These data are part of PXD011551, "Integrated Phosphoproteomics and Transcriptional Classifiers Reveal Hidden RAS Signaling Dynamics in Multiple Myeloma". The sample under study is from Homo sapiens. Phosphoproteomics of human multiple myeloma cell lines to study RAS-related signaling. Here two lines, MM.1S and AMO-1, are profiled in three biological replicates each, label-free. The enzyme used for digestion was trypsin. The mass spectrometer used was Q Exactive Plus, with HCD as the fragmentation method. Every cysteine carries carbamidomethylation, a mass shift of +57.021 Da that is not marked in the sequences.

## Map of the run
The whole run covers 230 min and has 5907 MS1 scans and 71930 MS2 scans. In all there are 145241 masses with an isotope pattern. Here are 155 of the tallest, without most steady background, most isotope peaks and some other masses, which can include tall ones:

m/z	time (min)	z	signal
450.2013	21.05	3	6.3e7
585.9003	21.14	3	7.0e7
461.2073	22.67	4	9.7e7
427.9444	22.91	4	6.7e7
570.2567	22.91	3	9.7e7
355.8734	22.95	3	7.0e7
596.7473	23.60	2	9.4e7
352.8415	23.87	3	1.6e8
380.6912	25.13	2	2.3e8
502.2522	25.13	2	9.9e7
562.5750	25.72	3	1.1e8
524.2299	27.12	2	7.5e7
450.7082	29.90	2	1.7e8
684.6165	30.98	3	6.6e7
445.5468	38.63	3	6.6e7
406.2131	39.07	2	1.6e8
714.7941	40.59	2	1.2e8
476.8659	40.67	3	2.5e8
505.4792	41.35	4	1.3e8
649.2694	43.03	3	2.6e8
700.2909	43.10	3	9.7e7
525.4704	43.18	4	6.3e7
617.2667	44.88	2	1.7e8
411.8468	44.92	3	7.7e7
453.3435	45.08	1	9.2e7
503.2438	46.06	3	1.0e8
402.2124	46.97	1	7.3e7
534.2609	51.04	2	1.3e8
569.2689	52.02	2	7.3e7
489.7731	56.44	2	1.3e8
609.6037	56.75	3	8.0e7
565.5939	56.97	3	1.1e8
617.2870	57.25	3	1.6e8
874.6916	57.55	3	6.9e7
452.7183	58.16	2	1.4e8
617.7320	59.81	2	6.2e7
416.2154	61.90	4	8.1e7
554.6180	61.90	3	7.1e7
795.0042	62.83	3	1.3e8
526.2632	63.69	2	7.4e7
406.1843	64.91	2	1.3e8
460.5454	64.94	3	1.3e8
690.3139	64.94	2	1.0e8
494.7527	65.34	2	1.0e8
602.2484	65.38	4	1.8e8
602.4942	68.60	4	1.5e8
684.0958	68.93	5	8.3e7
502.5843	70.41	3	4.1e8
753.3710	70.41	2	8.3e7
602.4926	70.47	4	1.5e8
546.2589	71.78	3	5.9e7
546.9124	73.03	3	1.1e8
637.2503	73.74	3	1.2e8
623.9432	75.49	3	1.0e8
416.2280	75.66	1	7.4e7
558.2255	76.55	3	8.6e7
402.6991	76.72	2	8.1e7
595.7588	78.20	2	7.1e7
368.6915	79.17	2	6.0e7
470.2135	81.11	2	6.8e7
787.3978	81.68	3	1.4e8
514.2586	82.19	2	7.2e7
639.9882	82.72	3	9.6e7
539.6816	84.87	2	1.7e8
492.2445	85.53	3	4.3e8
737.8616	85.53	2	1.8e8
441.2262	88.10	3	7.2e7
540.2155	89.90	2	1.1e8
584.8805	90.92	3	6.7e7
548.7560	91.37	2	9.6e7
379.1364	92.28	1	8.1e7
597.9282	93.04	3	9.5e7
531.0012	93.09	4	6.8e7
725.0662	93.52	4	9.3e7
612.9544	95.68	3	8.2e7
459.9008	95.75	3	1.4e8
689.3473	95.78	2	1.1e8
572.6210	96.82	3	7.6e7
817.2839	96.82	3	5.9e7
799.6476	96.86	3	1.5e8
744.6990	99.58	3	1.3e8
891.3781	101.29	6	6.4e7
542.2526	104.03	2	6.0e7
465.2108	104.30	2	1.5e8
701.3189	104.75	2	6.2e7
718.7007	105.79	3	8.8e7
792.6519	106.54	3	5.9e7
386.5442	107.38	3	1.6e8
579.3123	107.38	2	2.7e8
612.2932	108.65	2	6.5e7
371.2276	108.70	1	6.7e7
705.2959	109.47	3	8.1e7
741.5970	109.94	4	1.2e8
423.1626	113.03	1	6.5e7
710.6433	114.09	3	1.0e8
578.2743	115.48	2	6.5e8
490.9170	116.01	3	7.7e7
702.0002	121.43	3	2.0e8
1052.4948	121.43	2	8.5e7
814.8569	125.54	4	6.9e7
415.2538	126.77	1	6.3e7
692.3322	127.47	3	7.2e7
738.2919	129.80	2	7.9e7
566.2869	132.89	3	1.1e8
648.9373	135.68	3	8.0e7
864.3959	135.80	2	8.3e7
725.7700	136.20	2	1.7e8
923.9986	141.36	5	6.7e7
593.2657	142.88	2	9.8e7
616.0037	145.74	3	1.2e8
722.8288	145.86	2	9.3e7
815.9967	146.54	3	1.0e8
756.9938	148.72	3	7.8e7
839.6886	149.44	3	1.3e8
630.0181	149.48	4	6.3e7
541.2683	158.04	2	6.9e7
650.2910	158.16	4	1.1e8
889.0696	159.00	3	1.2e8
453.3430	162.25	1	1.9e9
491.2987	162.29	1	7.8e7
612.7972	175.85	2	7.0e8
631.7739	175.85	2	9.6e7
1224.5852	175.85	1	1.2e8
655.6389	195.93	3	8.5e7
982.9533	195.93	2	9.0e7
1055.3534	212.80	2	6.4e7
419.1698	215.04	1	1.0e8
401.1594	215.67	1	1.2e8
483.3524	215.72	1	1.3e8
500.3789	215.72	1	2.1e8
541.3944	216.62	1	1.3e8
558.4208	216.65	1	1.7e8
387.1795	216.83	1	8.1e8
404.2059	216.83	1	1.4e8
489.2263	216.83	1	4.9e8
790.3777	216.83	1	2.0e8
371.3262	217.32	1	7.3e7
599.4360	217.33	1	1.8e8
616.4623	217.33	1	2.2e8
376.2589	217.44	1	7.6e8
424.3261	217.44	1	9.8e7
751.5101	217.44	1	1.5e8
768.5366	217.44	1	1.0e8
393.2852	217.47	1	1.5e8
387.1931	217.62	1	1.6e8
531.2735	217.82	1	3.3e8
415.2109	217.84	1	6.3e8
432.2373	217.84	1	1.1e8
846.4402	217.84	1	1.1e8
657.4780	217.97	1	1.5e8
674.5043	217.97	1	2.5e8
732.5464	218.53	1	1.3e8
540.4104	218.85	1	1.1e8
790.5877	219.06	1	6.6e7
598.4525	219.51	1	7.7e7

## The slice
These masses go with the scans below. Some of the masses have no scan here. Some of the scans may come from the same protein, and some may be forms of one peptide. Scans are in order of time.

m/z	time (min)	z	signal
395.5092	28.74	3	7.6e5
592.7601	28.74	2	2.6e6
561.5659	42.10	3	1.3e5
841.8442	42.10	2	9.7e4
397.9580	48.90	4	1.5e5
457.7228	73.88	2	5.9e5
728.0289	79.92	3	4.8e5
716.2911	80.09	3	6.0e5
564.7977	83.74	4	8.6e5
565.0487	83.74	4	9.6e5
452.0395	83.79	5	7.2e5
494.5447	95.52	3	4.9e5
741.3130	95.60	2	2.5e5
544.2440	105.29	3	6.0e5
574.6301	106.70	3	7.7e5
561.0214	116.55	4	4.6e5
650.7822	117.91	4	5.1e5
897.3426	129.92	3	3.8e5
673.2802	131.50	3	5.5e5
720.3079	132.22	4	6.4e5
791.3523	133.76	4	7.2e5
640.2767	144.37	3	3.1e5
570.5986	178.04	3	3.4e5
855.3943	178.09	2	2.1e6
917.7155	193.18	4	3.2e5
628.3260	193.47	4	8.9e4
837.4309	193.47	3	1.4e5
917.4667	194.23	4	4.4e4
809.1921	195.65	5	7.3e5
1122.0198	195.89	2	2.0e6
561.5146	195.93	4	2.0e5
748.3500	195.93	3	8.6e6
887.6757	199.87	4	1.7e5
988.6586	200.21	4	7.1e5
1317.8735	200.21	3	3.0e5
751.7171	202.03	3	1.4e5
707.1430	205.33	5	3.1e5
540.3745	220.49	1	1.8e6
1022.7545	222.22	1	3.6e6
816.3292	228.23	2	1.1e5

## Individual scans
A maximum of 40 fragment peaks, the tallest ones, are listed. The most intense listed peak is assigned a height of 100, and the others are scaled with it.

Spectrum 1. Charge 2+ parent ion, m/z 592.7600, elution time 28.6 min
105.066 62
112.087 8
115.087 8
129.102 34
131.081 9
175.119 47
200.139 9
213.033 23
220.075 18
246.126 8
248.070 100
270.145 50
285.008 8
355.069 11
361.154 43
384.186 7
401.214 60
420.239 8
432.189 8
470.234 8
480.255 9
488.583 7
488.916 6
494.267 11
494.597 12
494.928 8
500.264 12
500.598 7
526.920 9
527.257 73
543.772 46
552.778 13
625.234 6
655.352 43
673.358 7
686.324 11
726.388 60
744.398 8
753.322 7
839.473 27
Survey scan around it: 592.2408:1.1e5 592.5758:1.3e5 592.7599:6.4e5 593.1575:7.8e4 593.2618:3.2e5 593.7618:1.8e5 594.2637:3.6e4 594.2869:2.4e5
Peptide candidates: {"SCLAKGS[Phospho]PER": "very high"}
What each peak is:
imm. R-NH3: 112.087
y1: 175.119
internal AK: 200.139
a2: 220.075
b2: 248.070
b3: 361.154
y3-NH3: 384.186
y3: 401.214
y8-H3PO4++: 420.239
b4: 432.189
y4-H3PO4: 470.234
y5-H3PO4: 527.257
precursor-H3PO4++: 543.772
y5: 625.234
y6-H3PO4: 655.352
b7-H3PO4: 686.324
y7-H3PO4: 726.388
y6: 753.322
y8-H3PO4: 839.473

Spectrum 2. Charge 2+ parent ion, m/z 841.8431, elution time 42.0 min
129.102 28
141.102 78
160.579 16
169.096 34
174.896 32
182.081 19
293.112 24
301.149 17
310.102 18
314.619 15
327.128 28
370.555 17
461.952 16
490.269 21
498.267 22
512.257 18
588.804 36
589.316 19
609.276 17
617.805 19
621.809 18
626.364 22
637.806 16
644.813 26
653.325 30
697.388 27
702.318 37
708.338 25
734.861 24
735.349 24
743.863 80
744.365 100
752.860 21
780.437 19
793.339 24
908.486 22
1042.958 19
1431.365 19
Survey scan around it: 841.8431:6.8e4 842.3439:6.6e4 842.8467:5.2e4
Peptide candidates: {"APSGGKKAT[Phospho]QAS[Phospho]QEY": "high", "APS[Phospho]GGKKATQAS[Phospho]QEY": "very low"}
Localization is not certain.
What each peak is for the leading candidate:
a2: 141.102
b2: 169.096
y1: 182.081
y2-H2O: 293.112
b11-H3PO4++: 490.269
b6: 498.267
b7: 626.364
b13-H3PO4++: 637.806
b8: 697.388
b14-H3PO4++: 702.318
b9-H3PO4: 780.437
b10-H3PO4: 908.486

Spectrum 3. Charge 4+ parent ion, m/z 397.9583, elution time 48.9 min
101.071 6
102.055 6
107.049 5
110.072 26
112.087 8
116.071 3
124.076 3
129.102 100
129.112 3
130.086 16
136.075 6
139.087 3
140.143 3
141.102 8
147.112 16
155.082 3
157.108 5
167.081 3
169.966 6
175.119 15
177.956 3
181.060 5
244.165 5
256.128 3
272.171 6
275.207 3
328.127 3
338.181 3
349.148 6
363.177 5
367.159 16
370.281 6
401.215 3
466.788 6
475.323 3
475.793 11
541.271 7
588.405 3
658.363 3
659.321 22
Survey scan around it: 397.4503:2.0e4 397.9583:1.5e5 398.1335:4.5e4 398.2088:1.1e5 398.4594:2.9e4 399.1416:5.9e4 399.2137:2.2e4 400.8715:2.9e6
Peptide candidates: {"EDS[Phospho]VKPGAHLTVKK": "high"}
What each peak is:
a1: 102.055
imm. H: 110.072
y1-H2O: 129.102
y1-NH3: 130.086
y1: 147.112
y2: 275.207
internal PGAH: 363.177
y9-H2O++: 466.788
y4: 475.323
y9++: 475.793
y5: 588.405

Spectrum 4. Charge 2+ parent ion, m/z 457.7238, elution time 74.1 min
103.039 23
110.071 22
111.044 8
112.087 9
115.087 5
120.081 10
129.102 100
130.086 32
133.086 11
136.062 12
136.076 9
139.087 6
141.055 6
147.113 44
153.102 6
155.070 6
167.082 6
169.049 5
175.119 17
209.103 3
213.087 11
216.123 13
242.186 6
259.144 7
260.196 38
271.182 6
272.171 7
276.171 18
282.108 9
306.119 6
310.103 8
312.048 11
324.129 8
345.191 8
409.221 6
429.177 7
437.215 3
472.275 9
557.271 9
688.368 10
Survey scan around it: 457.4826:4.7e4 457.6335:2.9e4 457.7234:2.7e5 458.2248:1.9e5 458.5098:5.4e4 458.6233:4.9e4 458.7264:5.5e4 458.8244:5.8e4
Peptide candidates: {"KFS[Phospho]PDLK": "very high"}
What each peak is:
imm. F: 120.081
y1-H2O: 129.102
y1-NH3: 130.086
y1: 147.113
y2-H2O: 242.186
b2-NH3: 259.144
y2: 260.196
b2: 276.171
b3-H3PO4: 345.191
y4: 472.275
b5-H3PO4: 557.271
y6-H3PO4: 688.368

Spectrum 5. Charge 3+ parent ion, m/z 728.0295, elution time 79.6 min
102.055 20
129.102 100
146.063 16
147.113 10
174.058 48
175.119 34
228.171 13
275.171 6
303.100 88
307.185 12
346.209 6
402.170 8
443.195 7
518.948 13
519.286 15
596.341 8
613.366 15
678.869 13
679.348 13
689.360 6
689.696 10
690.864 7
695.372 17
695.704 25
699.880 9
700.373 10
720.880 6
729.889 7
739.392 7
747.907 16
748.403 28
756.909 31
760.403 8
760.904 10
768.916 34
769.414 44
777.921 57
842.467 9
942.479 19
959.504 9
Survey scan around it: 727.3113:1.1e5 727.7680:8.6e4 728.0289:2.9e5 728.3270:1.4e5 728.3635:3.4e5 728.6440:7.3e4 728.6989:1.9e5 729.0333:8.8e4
Peptide candidates: {"[Acetyl]-MEVKPPPGRPQPDS[Phospho]GRRR": "high"}
What each peak is:
imm. E: 102.055
a1: 146.063
b1: 174.058
y1: 175.119
b2: 303.100
y5-H3PO4++: 307.185
b3: 402.170
y5-H3PO4: 613.366
precursor-H3PO4+++: 695.372
precursor-H3PO4+++ isotope: 695.704
y14-H3PO4++: 777.921

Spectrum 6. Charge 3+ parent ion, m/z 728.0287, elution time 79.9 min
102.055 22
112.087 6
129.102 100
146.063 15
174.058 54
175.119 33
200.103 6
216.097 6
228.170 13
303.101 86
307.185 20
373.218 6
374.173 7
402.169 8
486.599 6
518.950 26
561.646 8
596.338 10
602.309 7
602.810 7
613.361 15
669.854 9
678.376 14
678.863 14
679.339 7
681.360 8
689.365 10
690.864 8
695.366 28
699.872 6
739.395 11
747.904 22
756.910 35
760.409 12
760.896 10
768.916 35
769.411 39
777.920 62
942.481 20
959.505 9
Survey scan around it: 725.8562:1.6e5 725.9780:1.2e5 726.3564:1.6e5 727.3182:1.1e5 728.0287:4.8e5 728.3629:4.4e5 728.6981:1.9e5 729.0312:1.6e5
The same precursor as scan 5 and at about the same time. Shared peaks include scan 5's b1, b2, b3 and y1.
Peptide candidates: {"[Acetyl]-MEVKPPPGRPQPDS[Phospho]GRRR": "high"}
What each peak is:
imm. E: 102.055
imm. R-NH3: 112.087
a1: 146.063
b1: 174.058
y1: 175.119
internal VK: 228.170
b2: 303.101
y5-H3PO4++: 307.185
a3: 374.173
b3: 402.169
y5-H3PO4: 613.361
b12-H2O++: 669.854
b12++: 678.863
precursor-H3PO4+++: 695.366
y14-H3PO4++: 777.920

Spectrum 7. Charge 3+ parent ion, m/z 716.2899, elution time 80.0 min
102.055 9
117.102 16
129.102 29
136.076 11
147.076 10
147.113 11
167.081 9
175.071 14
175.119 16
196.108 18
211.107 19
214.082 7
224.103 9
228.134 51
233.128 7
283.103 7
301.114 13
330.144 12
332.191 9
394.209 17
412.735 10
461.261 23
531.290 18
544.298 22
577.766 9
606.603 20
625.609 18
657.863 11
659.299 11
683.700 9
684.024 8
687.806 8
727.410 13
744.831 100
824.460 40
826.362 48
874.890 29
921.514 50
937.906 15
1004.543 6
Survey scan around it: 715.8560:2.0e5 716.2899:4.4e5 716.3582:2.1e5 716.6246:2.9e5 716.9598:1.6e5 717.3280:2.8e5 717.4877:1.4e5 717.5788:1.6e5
Peptide candidates: {"SSGS[Phospho]PYGGGYGSGGGSGGYGSRR": "high"}
What each peak is:
imm. Y: 136.076
a2: 147.076
b2: 175.071
y1: 175.119
b3-H2O: 214.082
b4-H3PO4: 301.114
y13++: 577.766
y14++: 659.299
y15++: 687.806
y17++: 744.831
y18++: 826.362
y19++: 874.890

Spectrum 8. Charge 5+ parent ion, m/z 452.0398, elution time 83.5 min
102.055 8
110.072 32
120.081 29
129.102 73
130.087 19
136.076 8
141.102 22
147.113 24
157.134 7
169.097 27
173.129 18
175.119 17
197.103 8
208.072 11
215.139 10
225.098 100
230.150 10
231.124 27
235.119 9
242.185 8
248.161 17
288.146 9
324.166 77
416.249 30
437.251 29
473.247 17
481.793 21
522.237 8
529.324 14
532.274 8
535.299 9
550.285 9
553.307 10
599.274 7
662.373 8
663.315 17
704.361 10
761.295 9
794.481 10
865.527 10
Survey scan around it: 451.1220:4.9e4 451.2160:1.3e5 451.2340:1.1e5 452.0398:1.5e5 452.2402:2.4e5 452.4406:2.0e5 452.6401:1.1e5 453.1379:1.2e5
Peptide candidates: {"SHVLPEGRS[Phospho]PGPPALKHPATK": "very high"}
What each peak is:
imm. E: 102.055
imm. H: 110.072
y1-H2O: 129.102
y1-NH3: 130.087
internal PA-CO: 141.102
y1: 147.113
internal PA: 169.097
a2: 197.103
b2: 225.098
y2-H2O: 230.150
internal HP: 235.119
internal LK: 242.185
y2: 248.161
b3: 324.166
y4: 416.249
b4: 437.251
b9-H3PO4++: 473.247
y9++: 481.793
b9++: 522.237
y5-H2O: 535.299
b11-H3PO4++: 550.285
y5: 553.307
b11++: 599.274
y7: 794.481
y8: 865.527

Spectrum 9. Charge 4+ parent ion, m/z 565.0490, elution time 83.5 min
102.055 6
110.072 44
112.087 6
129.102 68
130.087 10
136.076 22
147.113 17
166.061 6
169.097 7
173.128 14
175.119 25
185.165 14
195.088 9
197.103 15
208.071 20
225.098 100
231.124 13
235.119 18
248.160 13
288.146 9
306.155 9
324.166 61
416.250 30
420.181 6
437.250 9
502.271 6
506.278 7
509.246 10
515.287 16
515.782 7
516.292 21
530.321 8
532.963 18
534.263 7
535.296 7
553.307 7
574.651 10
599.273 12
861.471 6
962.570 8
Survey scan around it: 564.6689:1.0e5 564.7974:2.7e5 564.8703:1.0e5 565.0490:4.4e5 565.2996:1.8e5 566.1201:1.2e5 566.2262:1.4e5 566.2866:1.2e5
Peptide candidates: {"SHVLPEGRS[Phospho]PGPPALKHPATK selected as M+1": "high"}
What each peak is:
imm. E: 102.055
imm. H: 110.072
imm. R-NH3: 112.087
y1-H2O: 129.102
y1-NH3: 130.087
y1: 147.113
internal PA: 169.097
a2: 197.103
b2: 225.098
internal HP: 235.119
y2: 248.160
b3-H2O: 306.155
b3: 324.166
y4: 416.250
b4: 437.250
b5-H2O: 516.292
y10++: 530.321
y5-H2O: 535.296
y5: 553.307
b11++: 599.273
y17-H3PO4++: 861.471
y9: 962.570

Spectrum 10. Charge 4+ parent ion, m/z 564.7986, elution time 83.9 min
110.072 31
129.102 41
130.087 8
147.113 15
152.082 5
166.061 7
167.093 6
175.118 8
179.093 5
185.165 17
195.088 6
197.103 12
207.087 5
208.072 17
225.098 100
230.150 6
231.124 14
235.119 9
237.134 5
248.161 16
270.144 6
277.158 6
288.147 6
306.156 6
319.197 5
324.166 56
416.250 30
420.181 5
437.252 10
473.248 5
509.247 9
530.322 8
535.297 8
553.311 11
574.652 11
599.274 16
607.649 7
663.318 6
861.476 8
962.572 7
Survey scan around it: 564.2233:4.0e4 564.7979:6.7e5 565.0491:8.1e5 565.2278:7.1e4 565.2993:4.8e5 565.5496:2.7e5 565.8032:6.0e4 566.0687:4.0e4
Same neutral mass as scan 8, in a different charge state and at about the same time. Shared peaks include scan 8's b2, b3, b4, b11++, y1, y2, y4 and y5.
Peptide candidates: {"SHVLPEGRS[Phospho]PGPPALKHPATK": "very high"}
What each peak is:
imm. H: 110.072
y1-H2O: 129.102
y1-NH3: 130.087
y1: 147.113
a2: 197.103
b2-H2O: 207.087
b2: 225.098
y2-H2O: 230.150
internal HP: 235.119
internal HV: 237.134
y2: 248.161
internal PAT: 270.144
y5++: 277.158
b3-H2O: 306.156
y3: 319.197
b3: 324.166
y4: 416.250
b4: 437.252
b9-H3PO4++: 473.248
y10++: 530.322
y5-H2O: 535.297
y5: 553.311
b11++: 599.274
y17-H3PO4++: 861.476
y9: 962.572

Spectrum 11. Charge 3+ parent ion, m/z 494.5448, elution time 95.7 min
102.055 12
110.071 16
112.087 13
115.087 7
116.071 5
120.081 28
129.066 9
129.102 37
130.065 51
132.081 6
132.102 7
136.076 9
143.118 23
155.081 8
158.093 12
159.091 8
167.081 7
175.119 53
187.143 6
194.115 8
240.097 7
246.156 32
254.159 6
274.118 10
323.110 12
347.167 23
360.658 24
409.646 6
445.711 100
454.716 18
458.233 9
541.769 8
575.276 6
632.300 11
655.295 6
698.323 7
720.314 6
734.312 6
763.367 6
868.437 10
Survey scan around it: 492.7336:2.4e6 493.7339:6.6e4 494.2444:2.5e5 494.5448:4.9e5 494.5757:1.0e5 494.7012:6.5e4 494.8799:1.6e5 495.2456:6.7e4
Peptide candidates: {"DWRQS[Phospho]PGEVGDR": "very high"}
What each peak is:
imm. E: 102.055
imm. R-NH3: 112.087
y1-NH3: 158.093
imm. W: 159.091
y1: 175.119
a2: 274.118
y3: 347.167
y10-H3PO4++: 541.769
y5: 575.276
y6: 632.300
b5-H3PO4: 655.295

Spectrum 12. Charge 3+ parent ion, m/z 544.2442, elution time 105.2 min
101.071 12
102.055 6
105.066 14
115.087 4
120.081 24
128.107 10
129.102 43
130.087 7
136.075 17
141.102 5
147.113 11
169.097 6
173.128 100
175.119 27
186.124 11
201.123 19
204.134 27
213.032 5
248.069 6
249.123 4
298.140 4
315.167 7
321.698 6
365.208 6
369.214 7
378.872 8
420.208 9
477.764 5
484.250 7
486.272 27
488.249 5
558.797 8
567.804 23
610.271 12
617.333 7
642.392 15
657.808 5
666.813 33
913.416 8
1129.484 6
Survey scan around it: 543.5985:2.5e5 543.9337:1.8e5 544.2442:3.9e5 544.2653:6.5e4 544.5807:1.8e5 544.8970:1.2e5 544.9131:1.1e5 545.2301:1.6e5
Peptide candidates: {"TVLGS[Phospho]RELCDSEGK": "high", "TVLGSRELCDS[Phospho]EGK": "very low"}
Localization is not certain.
What each peak is for the leading candidate:
imm. E: 102.055
y1-H2O: 129.102
y1-NH3: 130.087
y1: 147.113
a2: 173.128
y2-H2O: 186.124
b2: 201.123
y2: 204.134
y3-H2O: 315.167
y4: 420.208
y11-H3PO4++: 610.271
y12-H3PO4++: 666.813

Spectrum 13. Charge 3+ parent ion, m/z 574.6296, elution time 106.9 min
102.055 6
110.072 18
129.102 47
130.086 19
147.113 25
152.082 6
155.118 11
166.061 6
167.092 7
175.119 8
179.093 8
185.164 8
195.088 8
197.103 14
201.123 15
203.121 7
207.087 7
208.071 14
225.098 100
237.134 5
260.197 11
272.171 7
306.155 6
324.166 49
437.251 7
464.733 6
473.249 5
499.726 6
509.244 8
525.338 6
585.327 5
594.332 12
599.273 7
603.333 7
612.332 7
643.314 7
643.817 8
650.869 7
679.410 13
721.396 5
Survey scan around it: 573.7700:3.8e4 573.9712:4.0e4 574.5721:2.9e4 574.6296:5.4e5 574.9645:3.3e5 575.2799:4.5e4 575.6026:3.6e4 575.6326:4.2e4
Against scan 8, this peptide measures about 534.30 Da lighter. The peaks in common include scan 8's b2, b3, b4, b11++ and y1.
Peptide candidates: {"SHVLPEGRS[Phospho]PGPPALK": "high"}
What each peak is:
imm. E: 102.055
imm. H: 110.072
y1-H2O: 129.102
y1-NH3: 130.086
y1: 147.113
a2: 197.103
b2-H2O: 207.087
b2: 225.098
internal HV: 237.134
y2: 260.197
b3-H2O: 306.155
b3: 324.166
b4: 437.251
b9-H3PO4++: 473.249
y5: 525.338
y12-H3PO4++: 594.332
b11++: 599.273
y12++: 643.314
y12++ isotope: 643.817
y13-H3PO4++: 650.869
y7: 679.410

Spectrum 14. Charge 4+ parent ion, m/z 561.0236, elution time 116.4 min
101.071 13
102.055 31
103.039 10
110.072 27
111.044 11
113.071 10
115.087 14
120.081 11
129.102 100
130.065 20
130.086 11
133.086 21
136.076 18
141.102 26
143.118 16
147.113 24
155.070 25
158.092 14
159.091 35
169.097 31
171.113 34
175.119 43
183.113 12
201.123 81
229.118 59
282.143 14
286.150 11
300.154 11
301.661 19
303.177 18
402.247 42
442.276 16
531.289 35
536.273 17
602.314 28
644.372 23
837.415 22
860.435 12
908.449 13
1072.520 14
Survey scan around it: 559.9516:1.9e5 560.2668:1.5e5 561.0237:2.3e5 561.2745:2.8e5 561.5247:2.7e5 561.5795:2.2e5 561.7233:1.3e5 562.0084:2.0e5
Peptide candidates: {"VEVAAPAHRGT[Phospho]PDTDLEVQR": "very high"}
What each peak is:
imm. Q: 101.071
imm. E: 102.055
imm. H: 110.072
internal AP-CO: 141.102
internal VA-CO: 143.118
y1-NH3: 158.092
internal AP: 169.097
internal VA: 171.113
y1: 175.119
a2: 201.123
b2: 229.118
internal EVA-H2O: 282.143
y2-NH3: 286.150
internal EVA: 300.154
y2: 303.177
y3: 402.247
y4: 531.289
y5: 644.372
y15-H3PO4++: 837.415
y17-H3PO4++: 908.449
y9: 1072.520

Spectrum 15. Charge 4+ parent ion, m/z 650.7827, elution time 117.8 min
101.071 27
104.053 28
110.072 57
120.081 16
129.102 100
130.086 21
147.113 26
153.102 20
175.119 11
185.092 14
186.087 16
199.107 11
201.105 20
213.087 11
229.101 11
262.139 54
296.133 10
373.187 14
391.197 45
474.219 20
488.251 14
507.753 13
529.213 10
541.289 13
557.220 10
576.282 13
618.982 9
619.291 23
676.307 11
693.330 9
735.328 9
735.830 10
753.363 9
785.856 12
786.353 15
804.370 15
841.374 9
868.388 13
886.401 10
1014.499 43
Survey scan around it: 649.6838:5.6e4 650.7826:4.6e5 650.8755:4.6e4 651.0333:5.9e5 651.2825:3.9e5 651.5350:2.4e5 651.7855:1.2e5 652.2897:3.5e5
Peptide candidates: {"KFDPMGQQTCSAHPARFS[Phospho]PDDK": "very high"}
What each peak is:
imm. Q: 101.071
imm. M: 104.053
imm. H: 110.072
imm. F: 120.081
y1-H2O: 129.102
y1-NH3: 130.086
y1: 147.113
internal DP-CO: 185.092
internal GQ: 186.087
internal DP: 213.087
y4-NH3++: 229.101
y2: 262.139
internal SAH: 296.133
b3-H2O: 373.187
b3: 391.197
y4: 474.219
b4: 488.251
y9-H3PO4++: 507.753
y10-H3PO4++: 576.282
b5: 619.291
b6: 676.307
y13-H3PO4++: 735.328
y13-H3PO4++ isotope: 735.830
y14-H3PO4++: 785.856
b7-H2O: 786.353
b7: 804.370
y9-H3PO4: 1014.499

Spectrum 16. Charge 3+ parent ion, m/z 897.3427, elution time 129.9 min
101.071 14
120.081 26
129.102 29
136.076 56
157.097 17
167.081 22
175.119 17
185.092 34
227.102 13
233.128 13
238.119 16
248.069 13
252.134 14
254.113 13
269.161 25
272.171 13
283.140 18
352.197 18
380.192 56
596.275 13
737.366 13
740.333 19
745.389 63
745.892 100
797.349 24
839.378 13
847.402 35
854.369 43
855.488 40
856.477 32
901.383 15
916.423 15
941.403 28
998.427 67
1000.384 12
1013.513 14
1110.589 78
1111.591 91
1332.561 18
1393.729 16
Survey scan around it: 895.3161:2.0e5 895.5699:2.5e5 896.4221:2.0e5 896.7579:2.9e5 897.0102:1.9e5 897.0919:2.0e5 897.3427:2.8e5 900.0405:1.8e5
Peptide candidates: {"GGS[Phospho]FGGRSSGS[Phospho]PYGGGYGSGGGSGGYGSR selected as M+1": "very low", "GGSFGGRS[Phospho]SGS[Phospho]PYGGGYGSGGGSGGYGSR selected as M+1": "very low", "GGSFGGRSS[Phospho]GS[Phospho]PYGGGYGSGGGSGGYGSR selected as M+1": "very low", "GGS[Phospho]FGGRSS[Phospho]GSPYGGGYGSGGGSGGYGSR selected as M+1": "very low"}
Localization is not certain.
What each peak is for the leading candidate:
imm. F: 120.081
imm. Y: 136.076
y1: 175.119
y6: 596.275
y8: 740.333
y9: 797.349
y10: 854.369
y11: 941.403
y12: 998.427
y16: 1332.561

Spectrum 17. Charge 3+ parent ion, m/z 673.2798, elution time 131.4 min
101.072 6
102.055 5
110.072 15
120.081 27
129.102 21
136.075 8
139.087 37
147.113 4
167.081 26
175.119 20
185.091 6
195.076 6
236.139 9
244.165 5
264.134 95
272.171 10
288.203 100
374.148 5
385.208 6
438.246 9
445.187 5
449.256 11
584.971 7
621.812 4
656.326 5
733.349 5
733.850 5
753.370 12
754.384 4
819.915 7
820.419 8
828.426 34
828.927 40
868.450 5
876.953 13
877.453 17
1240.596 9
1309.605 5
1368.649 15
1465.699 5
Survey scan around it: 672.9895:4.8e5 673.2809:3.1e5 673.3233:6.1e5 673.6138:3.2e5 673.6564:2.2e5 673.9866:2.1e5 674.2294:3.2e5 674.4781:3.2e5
Peptide candidates: {"KCEHGYASSFPSMPS[Phospho]PR": "moderate", "KCEHGYASSFPS[Phospho]MPSPR": "very low"}
Localization is not certain.
What each peak is for the leading candidate:
imm. E: 102.055
imm. H: 110.072
imm. F: 120.081
imm. Y: 136.075
y1: 175.119
y2: 272.171
y4-H3PO4: 438.246
y6-H3PO4: 656.326
y7-H3PO4: 753.370

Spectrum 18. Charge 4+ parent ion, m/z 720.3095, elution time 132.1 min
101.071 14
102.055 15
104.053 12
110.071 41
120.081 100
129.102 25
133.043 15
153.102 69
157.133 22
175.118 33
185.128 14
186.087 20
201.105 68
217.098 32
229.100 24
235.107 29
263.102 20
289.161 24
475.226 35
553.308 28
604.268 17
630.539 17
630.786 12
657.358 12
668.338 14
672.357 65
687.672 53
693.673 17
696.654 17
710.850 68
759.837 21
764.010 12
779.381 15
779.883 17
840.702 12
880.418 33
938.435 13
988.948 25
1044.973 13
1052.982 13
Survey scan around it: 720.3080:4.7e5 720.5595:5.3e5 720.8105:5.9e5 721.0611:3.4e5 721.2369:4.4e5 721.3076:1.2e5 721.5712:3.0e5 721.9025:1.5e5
Peptide candidates: {"FDPMGQQTCSAHPARFS[Phospho]PDDKYSR": "high"}
What each peak is:
imm. Q: 101.071
imm. M: 104.053
imm. H: 110.071
imm. F: 120.081
imm. C(cam): 133.043
y1: 175.118
internal GQ: 186.087
internal PM-CO: 201.105
internal PM: 229.100
a2: 235.107
b2: 263.102
y8-H3PO4++: 475.226
y4: 553.308
y5: 668.338
y12-H3PO4++: 710.850
y12++: 759.837
y13-H3PO4++: 779.381
y13-H3PO4++ isotope: 779.883
y7: 880.418
y16-H3PO4++: 938.435
y17-H3PO4++: 988.948
y18-H3PO4++: 1052.982

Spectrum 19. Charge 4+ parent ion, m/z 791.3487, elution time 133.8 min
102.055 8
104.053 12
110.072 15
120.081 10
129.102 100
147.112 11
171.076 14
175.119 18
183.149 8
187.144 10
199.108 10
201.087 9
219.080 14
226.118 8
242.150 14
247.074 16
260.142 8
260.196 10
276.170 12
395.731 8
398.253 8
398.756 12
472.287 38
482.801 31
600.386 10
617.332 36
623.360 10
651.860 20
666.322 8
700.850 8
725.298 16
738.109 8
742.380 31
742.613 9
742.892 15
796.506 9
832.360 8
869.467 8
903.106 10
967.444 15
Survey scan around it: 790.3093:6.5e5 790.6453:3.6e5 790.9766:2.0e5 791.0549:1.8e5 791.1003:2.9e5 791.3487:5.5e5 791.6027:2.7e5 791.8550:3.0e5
Peptide candidates: {"MKDNEEREQSSDLTPS[Phospho]GDVS[Phospho]PVKPLSR selected as M+1": "high"}
What each peak is:
imm. E: 102.055
imm. M: 104.053
y1: 175.119
b2: 260.142
y7++: 398.756
y4: 472.287
y9-H3PO4++: 482.801
y5: 600.386
y13-H3PO4++: 700.850
b12++: 725.298
y7: 796.506
b14++: 832.360

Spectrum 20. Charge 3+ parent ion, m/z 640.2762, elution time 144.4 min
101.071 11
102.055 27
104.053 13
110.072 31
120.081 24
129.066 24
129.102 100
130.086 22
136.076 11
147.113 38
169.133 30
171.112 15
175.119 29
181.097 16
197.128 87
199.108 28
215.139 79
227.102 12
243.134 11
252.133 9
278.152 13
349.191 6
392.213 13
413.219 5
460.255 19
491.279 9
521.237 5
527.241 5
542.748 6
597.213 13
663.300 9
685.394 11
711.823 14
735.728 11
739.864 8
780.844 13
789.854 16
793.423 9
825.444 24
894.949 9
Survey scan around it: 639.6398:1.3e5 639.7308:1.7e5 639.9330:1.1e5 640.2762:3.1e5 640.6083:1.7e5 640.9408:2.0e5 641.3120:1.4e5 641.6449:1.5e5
Peptide candidates: {"EISS[Phospho]PARPCSFEEAMK": "moderate", "EIS[Phospho]SPARPCSFEEAMK": "very low"}
Localization is not certain.
What each peak is for the leading candidate:
a1: 102.055
imm. M: 104.053
imm. F: 120.081
y1-H2O: 129.102
y1-NH3: 130.086
y1: 147.113
a2: 215.139
b2: 243.134
y2: 278.152
y3: 349.191
y11++: 663.300
y12++: 711.823
y14-H3PO4++: 789.854

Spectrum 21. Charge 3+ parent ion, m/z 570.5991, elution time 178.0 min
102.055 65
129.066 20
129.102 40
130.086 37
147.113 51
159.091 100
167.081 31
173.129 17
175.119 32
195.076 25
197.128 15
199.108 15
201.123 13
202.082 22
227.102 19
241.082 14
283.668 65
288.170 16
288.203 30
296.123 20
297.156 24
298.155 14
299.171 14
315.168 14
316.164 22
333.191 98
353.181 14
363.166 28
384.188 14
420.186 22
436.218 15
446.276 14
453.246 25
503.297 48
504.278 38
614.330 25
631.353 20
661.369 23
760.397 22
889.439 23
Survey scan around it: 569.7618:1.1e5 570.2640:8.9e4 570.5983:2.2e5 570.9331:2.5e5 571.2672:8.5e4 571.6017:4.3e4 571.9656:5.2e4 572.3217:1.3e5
Peptide candidates: {"ISNLS[Phospho]PEEEQGLWK": "very high"}
What each peak is:
imm. E: 102.055
y1-H2O: 129.102
y1-NH3: 130.086
y1: 147.113
imm. W: 159.091
a2: 173.129
internal PE-CO: 199.108
b2: 201.123
internal SN: 202.082
internal PE: 227.102
b3-H2O: 297.156
internal QGL: 299.171
b3: 315.168
y2-NH3: 316.164
y2: 333.191
y7-H2O++: 436.218
y3: 446.276
y4: 503.297
y5-NH3: 614.330
y5: 631.353
y6: 760.397
y7: 889.439

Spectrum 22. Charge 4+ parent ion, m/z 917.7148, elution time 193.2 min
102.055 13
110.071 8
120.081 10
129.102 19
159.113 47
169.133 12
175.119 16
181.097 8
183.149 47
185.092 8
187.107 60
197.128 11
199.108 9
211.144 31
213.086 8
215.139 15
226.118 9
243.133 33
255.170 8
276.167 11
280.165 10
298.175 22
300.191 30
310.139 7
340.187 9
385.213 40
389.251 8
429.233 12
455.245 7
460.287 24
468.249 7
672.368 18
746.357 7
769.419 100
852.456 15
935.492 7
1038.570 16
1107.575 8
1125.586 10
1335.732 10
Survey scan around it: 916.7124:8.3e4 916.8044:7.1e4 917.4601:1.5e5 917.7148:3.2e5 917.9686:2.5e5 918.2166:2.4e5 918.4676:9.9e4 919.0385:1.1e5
Peptide candidates: {"SVIEPLPVTPTRDVATSPISPTENNTT[Phospho]PPDALTR selected as M+1": "very low", "SVIEPLPVT[Phospho]PTRDVATSPISPTENNTTPPDALTR selected as M+1": "very low", "SVIEPLPVTPTRDVATS[Phospho]PISPTENNTTPPDALTR selected as M+1": "very low", "SVIEPLPVTPTRDVATSPIS[Phospho]PTENNTTPPDALTR selected as M+1": "very low"}
Localization is not certain.
What each peak is for the leading candidate:
imm. E: 102.055
a2: 159.113
internal PV-CO: 169.133
y1: 175.119
internal TP-H2O: 181.097
internal PL-CO: 183.149
internal SP: 185.092
b2: 187.107
internal PV: 197.128
internal TP: 199.108
internal PL: 211.144
internal PD: 213.086
internal LT: 215.139
internal IE: 243.133
y2: 276.167
internal PVT-H2O: 280.165
internal PVT: 298.175
b3: 300.191
internal PPD: 310.139
internal IEP: 340.187
y7++: 385.213
y3: 389.251
b4: 429.233
y4: 460.287
y6: 672.368
y7: 769.419
y8-H3PO4: 852.456

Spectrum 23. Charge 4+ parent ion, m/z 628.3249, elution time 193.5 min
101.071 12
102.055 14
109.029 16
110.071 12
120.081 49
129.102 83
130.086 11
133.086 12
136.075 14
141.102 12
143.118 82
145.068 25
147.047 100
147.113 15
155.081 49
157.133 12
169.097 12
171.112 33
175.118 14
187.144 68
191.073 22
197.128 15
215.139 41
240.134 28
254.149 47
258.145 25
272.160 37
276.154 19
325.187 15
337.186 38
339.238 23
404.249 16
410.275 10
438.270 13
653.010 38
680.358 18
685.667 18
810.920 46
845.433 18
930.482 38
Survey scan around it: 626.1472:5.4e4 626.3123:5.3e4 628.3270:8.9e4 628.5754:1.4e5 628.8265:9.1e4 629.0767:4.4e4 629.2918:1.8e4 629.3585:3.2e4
Peptide candidates: {"GLTLAPGLS[Phospho]PARPLFGSDFEKEK": "high"}
What each peak is:
imm. E: 102.055
imm. F: 120.081
y1-H2O: 129.102
y1-NH3: 130.086
internal AP-CO: 141.102
a2: 143.118
y1: 147.113
internal PG: 155.081
internal AP: 169.097
b2: 171.112
internal LT-CO: 187.144
internal LT-H2O: 197.128
internal LT: 215.139
b3-H2O: 254.149
y2-H2O: 258.145
b3: 272.160
y2: 276.154
y3: 404.249
b5-H2O: 438.270
y5: 680.358
y18+++: 685.667
y14++: 810.920
y15-H3PO4++: 845.433
y17-H3PO4++: 930.482

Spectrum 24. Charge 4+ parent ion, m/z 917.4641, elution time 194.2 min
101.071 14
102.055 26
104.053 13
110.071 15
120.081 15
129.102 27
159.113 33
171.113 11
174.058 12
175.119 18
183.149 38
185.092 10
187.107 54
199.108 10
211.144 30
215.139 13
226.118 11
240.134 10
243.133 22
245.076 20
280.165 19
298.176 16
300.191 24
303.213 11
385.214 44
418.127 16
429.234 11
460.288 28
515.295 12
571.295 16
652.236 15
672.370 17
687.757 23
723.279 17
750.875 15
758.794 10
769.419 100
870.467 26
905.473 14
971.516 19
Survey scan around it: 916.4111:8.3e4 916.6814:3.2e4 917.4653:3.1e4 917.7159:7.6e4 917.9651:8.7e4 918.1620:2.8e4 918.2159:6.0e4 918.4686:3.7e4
Peptide candidates: {"SVIEPLPVTPTRDVATS[Phospho]PISPTENNTTPPDALTR": "very low", "SVIEPLPVT[Phospho]PTRDVATSPISPTENNTTPPDALTR": "very low", "SVIEPLPVTPTRDVATSPIS[Phospho]PTENNTTPPDALTR": "very low"}
Localization is not certain.
What each peak is for the leading candidate:
imm. E: 102.055
a2: 159.113
internal VA: 171.113
y1: 175.119
internal PL-CO: 183.149
internal SP: 185.092
b2: 187.107
internal TP: 199.108
internal PL: 211.144
internal LT: 215.139
internal IE: 243.133
internal PVT-H2O: 280.165
internal PVT: 298.176
b3: 300.191
y7++: 385.214
b4: 429.234
y4: 460.288
y6: 672.370
y7: 769.419
y8: 870.467
y9: 971.516

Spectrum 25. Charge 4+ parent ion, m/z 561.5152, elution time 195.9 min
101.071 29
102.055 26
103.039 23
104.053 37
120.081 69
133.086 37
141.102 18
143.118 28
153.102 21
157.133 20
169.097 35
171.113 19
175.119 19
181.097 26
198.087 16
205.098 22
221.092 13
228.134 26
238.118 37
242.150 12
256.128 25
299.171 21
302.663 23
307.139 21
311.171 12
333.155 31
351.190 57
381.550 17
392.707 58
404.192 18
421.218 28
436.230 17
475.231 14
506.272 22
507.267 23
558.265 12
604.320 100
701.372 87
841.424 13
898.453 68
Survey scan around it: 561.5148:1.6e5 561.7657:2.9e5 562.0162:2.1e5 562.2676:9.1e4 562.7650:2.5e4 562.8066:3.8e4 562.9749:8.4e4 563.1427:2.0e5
Peptide candidates: {"FGQAATMEGIGAIGGT[Phospho]PPAFNR": "very high"}
What each peak is:
imm. Q: 101.071
imm. E: 102.055
imm. M: 104.053
imm. F: 120.081
internal PA-CO: 141.102
internal GI-CO: 143.118
internal PA: 169.097
internal GI: 171.113
y1: 175.119
b2: 205.098
internal GIG: 228.134
internal IGA: 242.150
internal GIGA: 299.171
y5++: 302.663
b3: 333.155
y6++: 351.190
y7-H3PO4++: 392.707
b4: 404.192
y8-H3PO4++: 421.218
y3: 436.230
b5: 475.231
y10-H3PO4++: 506.272
y4: 507.267
b6-H2O: 558.265
y5: 604.320
y6: 701.372
y8-H3PO4: 841.424
y9-H3PO4: 898.453

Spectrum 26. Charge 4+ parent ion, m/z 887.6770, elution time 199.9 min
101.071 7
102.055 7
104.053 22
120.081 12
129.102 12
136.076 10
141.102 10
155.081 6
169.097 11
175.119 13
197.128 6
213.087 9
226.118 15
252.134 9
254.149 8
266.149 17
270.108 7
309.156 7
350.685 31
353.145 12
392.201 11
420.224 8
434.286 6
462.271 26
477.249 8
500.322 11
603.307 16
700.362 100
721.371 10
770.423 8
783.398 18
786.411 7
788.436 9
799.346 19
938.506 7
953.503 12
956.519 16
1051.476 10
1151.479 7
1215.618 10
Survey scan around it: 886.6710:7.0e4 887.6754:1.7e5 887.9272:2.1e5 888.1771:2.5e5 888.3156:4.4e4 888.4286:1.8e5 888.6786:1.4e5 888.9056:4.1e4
Peptide candidates: {"GAMPPAPVPAGTPAPPGPATM[Oxidation]MPDGTLGLT[Phospho]PPTTER": "very low", "GAMPPAPVPAGTPAPPGPATMM[Oxidation]PDGTLGLT[Phospho]PPTTER": "very low"}
Localization is not certain.
What each peak is for the leading candidate:
a2: 101.071
imm. E: 102.055
imm. M: 104.053
internal PA-CO: 141.102
internal PG: 155.081
internal PA: 169.097
y1: 175.119
internal PV: 197.128
internal PD: 213.087
internal PAG: 226.118
internal PPG: 252.134
internal PPA: 266.149
internal PDG: 270.108
y6++: 350.685
y7-H3PO4++: 392.201
internal PAPPG: 420.224
internal PPAPV: 462.271
y5: 603.307
y6: 700.362
b8: 721.371
y7-H3PO4: 783.398
y9-H3PO4: 953.503
y9: 1051.476
b14: 1215.618

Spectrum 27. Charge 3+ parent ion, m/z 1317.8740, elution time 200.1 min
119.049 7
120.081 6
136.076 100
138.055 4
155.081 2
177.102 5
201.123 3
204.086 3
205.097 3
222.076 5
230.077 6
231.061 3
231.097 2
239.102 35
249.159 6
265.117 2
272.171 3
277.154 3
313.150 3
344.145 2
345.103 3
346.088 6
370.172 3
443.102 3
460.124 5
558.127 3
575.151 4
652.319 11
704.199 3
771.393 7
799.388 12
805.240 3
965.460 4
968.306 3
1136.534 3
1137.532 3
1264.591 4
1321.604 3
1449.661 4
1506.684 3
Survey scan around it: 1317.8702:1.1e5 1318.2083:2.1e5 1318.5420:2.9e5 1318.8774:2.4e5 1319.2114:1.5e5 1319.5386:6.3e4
Peptide candidates: {"GFGSFRFPS[Phospho]GNQGGAGPSQGSGGGTGGSVYTEDNDDDLYG": "high"}
What each peak is:
imm. F: 120.081
imm. Y: 136.076
internal GP: 155.081
a2: 177.102
b2: 205.097
internal DN: 230.077
internal DD: 231.061
internal TE: 231.097
y2: 239.102
internal LY-CO: 249.159
internal YT: 265.117
internal LY: 277.154
internal PSQ: 313.150
internal DDL: 344.145
internal DND: 345.103
internal DDD: 346.088
internal GPSQ: 370.172
b6: 652.319
a7: 771.393
b7: 799.388
b9-H3PO4: 965.460
b11-H3PO4: 1136.534
b11-H3PO4 isotope: 1137.532
b12-H3PO4: 1264.591
b13-H3PO4: 1321.604
b15-H3PO4: 1449.661
b16-H3PO4: 1506.684

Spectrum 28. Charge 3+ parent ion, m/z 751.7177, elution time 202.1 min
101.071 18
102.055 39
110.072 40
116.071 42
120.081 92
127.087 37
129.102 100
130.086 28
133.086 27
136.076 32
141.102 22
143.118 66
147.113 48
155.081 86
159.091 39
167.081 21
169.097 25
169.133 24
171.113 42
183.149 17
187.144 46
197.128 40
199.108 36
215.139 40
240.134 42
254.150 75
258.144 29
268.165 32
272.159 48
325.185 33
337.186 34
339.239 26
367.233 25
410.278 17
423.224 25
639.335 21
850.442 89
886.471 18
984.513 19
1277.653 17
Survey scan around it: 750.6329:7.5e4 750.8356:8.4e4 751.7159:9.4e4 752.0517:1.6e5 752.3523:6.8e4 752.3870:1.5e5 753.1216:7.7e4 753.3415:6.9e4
Compared with scan 23, the neutral mass is about 257.14 Da lighter. Shared peaks include that scan's b2, b3 and y1. Shifted by that mass: scan 23's y5 to 423.224 (y3 here).
Peptide candidates: {"GLTLAPGLSPARPLFGS[Phospho]DFEK": "low", "GLTLAPGLS[Phospho]PARPLFGSDFEK": "low"}
Localization is not certain.
What each peak is for the leading candidate:
imm. E: 102.055
imm. F: 120.081
y1-H2O: 129.102
y1-NH3: 130.086
a2: 143.118
y1: 147.113
b2: 171.113
b3-H2O: 254.150
y2-H2O: 258.144
internal PGL: 268.165
b3: 272.159
b4-H2O: 367.233
y3: 423.224
y16-H3PO4++: 850.442

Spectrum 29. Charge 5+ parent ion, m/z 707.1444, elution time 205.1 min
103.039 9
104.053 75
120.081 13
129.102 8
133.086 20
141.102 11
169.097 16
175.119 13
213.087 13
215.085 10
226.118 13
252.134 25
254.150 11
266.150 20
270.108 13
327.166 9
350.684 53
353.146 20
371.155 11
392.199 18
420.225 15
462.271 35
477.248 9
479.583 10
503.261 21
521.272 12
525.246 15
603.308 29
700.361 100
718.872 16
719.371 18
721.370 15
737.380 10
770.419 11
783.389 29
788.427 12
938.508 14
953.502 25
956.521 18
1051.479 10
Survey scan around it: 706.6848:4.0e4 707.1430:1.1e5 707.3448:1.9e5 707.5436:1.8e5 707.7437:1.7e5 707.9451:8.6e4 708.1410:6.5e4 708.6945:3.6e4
Peptide candidates: {"GAMPPAPVPAGTPAPPGPATMMPDGTLGLT[Phospho]PPTTER": "low"}
What each peak is:
imm. M: 104.053
internal PA-CO: 141.102
internal PA: 169.097
y1: 175.119
internal PD: 213.087
internal PAG: 226.118
internal PPG: 252.134
internal PPA: 266.150
internal PDG: 270.108
internal PAGT: 327.166
y6++: 350.684
internal PDGT: 371.155
y7-H3PO4++: 392.199
internal PAPPG: 420.225
internal PPAPV: 462.271
internal PPGPAT: 521.272
b6: 525.246
y5: 603.308
y6: 700.361
y14-H3PO4++: 718.872
y14-H3PO4++ isotope: 719.371
b8: 721.370
y9-H3PO4: 953.502
y9: 1051.479

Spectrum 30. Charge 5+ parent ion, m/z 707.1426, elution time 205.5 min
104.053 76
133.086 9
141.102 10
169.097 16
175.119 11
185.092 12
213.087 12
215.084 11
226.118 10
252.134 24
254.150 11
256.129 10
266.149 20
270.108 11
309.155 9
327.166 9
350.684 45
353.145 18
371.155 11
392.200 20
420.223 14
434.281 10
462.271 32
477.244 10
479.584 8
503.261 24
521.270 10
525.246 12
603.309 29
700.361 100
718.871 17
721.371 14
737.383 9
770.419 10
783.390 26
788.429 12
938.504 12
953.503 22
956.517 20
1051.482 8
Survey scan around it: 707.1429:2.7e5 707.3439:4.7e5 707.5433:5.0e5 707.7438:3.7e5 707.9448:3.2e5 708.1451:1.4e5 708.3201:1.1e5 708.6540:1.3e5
Peptide candidates: {"GAMPPAPVPAGTPAPPGPATMMPDGTLGLT[Phospho]PPTTER": "low"}
What each peak is:
imm. M: 104.053
internal PA-CO: 141.102
internal PA: 169.097
y1: 175.119
internal PD-CO: 185.092
internal PD: 213.087
internal PAG: 226.118
internal PPG: 252.134
internal GTP: 256.129
internal PPA: 266.149
internal PDG: 270.108
internal PAGT: 327.166
y6++: 350.684
internal PDGT: 371.155
y7-H3PO4++: 392.200
internal PAPPG: 420.223
internal PPAPV: 462.271
internal PPGPAT: 521.270
b6: 525.246
y5: 603.309
y6: 700.361
y14-H3PO4++: 718.871
b8: 721.371
y9-H3PO4: 953.503
y9: 1051.482

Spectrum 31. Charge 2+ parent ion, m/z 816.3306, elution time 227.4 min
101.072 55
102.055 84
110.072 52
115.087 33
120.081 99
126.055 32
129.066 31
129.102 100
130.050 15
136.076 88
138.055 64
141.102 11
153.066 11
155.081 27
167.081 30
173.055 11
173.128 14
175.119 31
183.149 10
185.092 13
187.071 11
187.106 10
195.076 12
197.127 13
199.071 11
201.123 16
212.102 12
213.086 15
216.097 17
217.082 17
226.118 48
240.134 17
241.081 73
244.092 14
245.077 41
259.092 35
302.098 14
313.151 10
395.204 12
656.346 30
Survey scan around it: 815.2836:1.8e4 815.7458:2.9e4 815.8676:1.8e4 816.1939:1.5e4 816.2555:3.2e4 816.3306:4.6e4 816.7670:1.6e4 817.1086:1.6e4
Peptide candidates: no confident match

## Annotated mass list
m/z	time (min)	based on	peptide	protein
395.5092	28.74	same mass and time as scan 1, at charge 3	SCLAKGS[Phospho]PER	PPP1R18
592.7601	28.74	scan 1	SCLAKGS[Phospho]PER	PPP1R18
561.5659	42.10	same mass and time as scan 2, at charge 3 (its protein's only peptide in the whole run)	APSGGKKAT[Phospho]QAS[Phospho]QEY (site uncertain)	H2AX (rests on one peptide)
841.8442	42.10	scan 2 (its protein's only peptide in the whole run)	APSGGKKAT[Phospho]QAS[Phospho]QEY (site uncertain)	H2AX (rests on one peptide)
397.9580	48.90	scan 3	EDS[Phospho]VKPGAHLTVKK	HNRNPA3
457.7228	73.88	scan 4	KFS[Phospho]PDLK	DGCR8
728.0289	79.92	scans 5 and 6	[Acetyl]-MEVKPPPGRPQPDS[Phospho]GRRR	HNRNPA3
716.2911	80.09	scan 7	SSGS[Phospho]PYGGGYGSGGGSGGYGSRR	HNRNPA3
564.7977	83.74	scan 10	SHVLPEGRS[Phospho]PGPPALKHPATK	IRF2BP1
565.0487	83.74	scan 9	SHVLPEGRS[Phospho]PGPPALKHPATK selected as M+1	IRF2BP1
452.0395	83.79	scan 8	SHVLPEGRS[Phospho]PGPPALKHPATK	IRF2BP1
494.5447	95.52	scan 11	DWRQS[Phospho]PGEVGDR	PPP1R18
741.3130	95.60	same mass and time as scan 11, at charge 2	DWRQS[Phospho]PGEVGDR	PPP1R18
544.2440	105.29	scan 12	TVLGS[Phospho]RELCDSEGK (site uncertain)	ATXN1L
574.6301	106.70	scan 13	SHVLPEGRS[Phospho]PGPPALK	IRF2BP1
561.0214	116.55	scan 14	VEVAAPAHRGT[Phospho]PDTDLEVQR	ATXN1L
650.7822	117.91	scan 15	KFDPMGQQTCSAHPARFS[Phospho]PDDK	NOP10
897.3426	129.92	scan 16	GGS[Phospho]FGGRSSGS[Phospho]PYGGGYGSGGGSGGYGSR selected as M+1 (only a guess)	HNRNPA3, if the peptide is right
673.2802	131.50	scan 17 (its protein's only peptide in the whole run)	KCEHGYASSFPSMPS[Phospho]PR (site uncertain)	MXI1 (rests on one peptide)
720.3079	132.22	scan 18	FDPMGQQTCSAHPARFS[Phospho]PDDKYSR	NOP10
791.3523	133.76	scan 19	MKDNEEREQSSDLTPS[Phospho]GDVS[Phospho]PVKPLSR selected as M+1	DGCR8
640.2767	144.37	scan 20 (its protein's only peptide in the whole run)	EISS[Phospho]PARPCSFEEAMK (site uncertain)	NFAT5 (rests on one peptide)
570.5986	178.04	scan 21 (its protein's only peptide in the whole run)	ISNLS[Phospho]PEEEQGLWK	FAM76B (rests on one peptide)
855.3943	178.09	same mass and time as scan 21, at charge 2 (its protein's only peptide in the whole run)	ISNLS[Phospho]PEEEQGLWK	FAM76B (rests on one peptide)
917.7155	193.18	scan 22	SVIEPLPVTPTRDVATSPISPTENNTT[Phospho]PPDALTR selected as M+1 (only a guess)	PAK1, if the peptide is right
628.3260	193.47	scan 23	GLTLAPGLS[Phospho]PARPLFGSDFEKEK	IRF2BP1
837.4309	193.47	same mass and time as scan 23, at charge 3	GLTLAPGLS[Phospho]PARPLFGSDFEKEK	IRF2BP1
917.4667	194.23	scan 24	SVIEPLPVTPTRDVATS[Phospho]PISPTENNTTPPDALTR (only a guess)	PAK1, if the peptide is right
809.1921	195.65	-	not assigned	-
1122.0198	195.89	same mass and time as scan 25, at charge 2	FGQAATMEGIGAIGGT[Phospho]PPAFNR	NONO
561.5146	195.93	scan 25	FGQAATMEGIGAIGGT[Phospho]PPAFNR	NONO
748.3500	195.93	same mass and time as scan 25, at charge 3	FGQAATMEGIGAIGGT[Phospho]PPAFNR	NONO
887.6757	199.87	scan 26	GAMPPAPVPAGTPAPPGPATM[Oxidation]MPDGTLGLT[Phospho]PPTTER (only a guess)	NONO, if the peptide is right
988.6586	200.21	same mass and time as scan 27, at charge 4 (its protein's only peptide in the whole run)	GFGSFRFPS[Phospho]GNQGGAGPSQGSGGGTGGSVYTEDNDDDLYG	VCP (rests on one peptide)
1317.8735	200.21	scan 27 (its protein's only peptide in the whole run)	GFGSFRFPS[Phospho]GNQGGAGPSQGSGGGTGGSVYTEDNDDDLYG	VCP (rests on one peptide)
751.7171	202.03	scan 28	GLTLAPGLSPARPLFGS[Phospho]DFEK (site uncertain)	IRF2BP1
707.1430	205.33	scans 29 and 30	GAMPPAPVPAGTPAPPGPATMMPDGTLGLT[Phospho]PPTTER (uncertain)	NONO, if the peptide is right
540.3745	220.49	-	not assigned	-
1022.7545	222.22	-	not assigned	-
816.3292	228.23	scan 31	not assigned	-

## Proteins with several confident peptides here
- Scans 1 and 11: 2 peptides of Phostensin (PPP1R18, Q6NYC8). These scans cover residues 171-182 and 524-533 of its 613 residues.
- Scans 3, 5, 6 and 7: 3 peptides of Heterogeneous nuclear ribonucleoprotein A3 (HNRNPA3, P51991). These scans cover residues 1-18, 114-127 and 355-377 of its 378 residues. Scan 16 may belong here too.
- Scans 4 and 19: 2 peptides of Microprocessor complex subunit DGCR8 (DGCR8, Q8WYQ5). These scans cover residues 107-113 and 358-384 of its 773 residues.
- Scans 8, 9, 10, 13, 23 and 28: 4 peptides of Interferon regulatory factor 2-binding protein 1 (IRF2BP1, Q8IU81). These scans cover residues 58-78 and 178-200 of its 584 residues.
- Scans 12 and 14: 2 peptides of Ataxin-1-like (ATXN1L, P0C7T5). These scans cover residues 320-339 and 611-624 of its 689 residues.
- Scans 15 and 18: 2 peptides of H/ACA ribonucleoprotein complex subunit 3 (NOP10, Q9NPE3). These scans cover residues 19-43 of its 64 residues.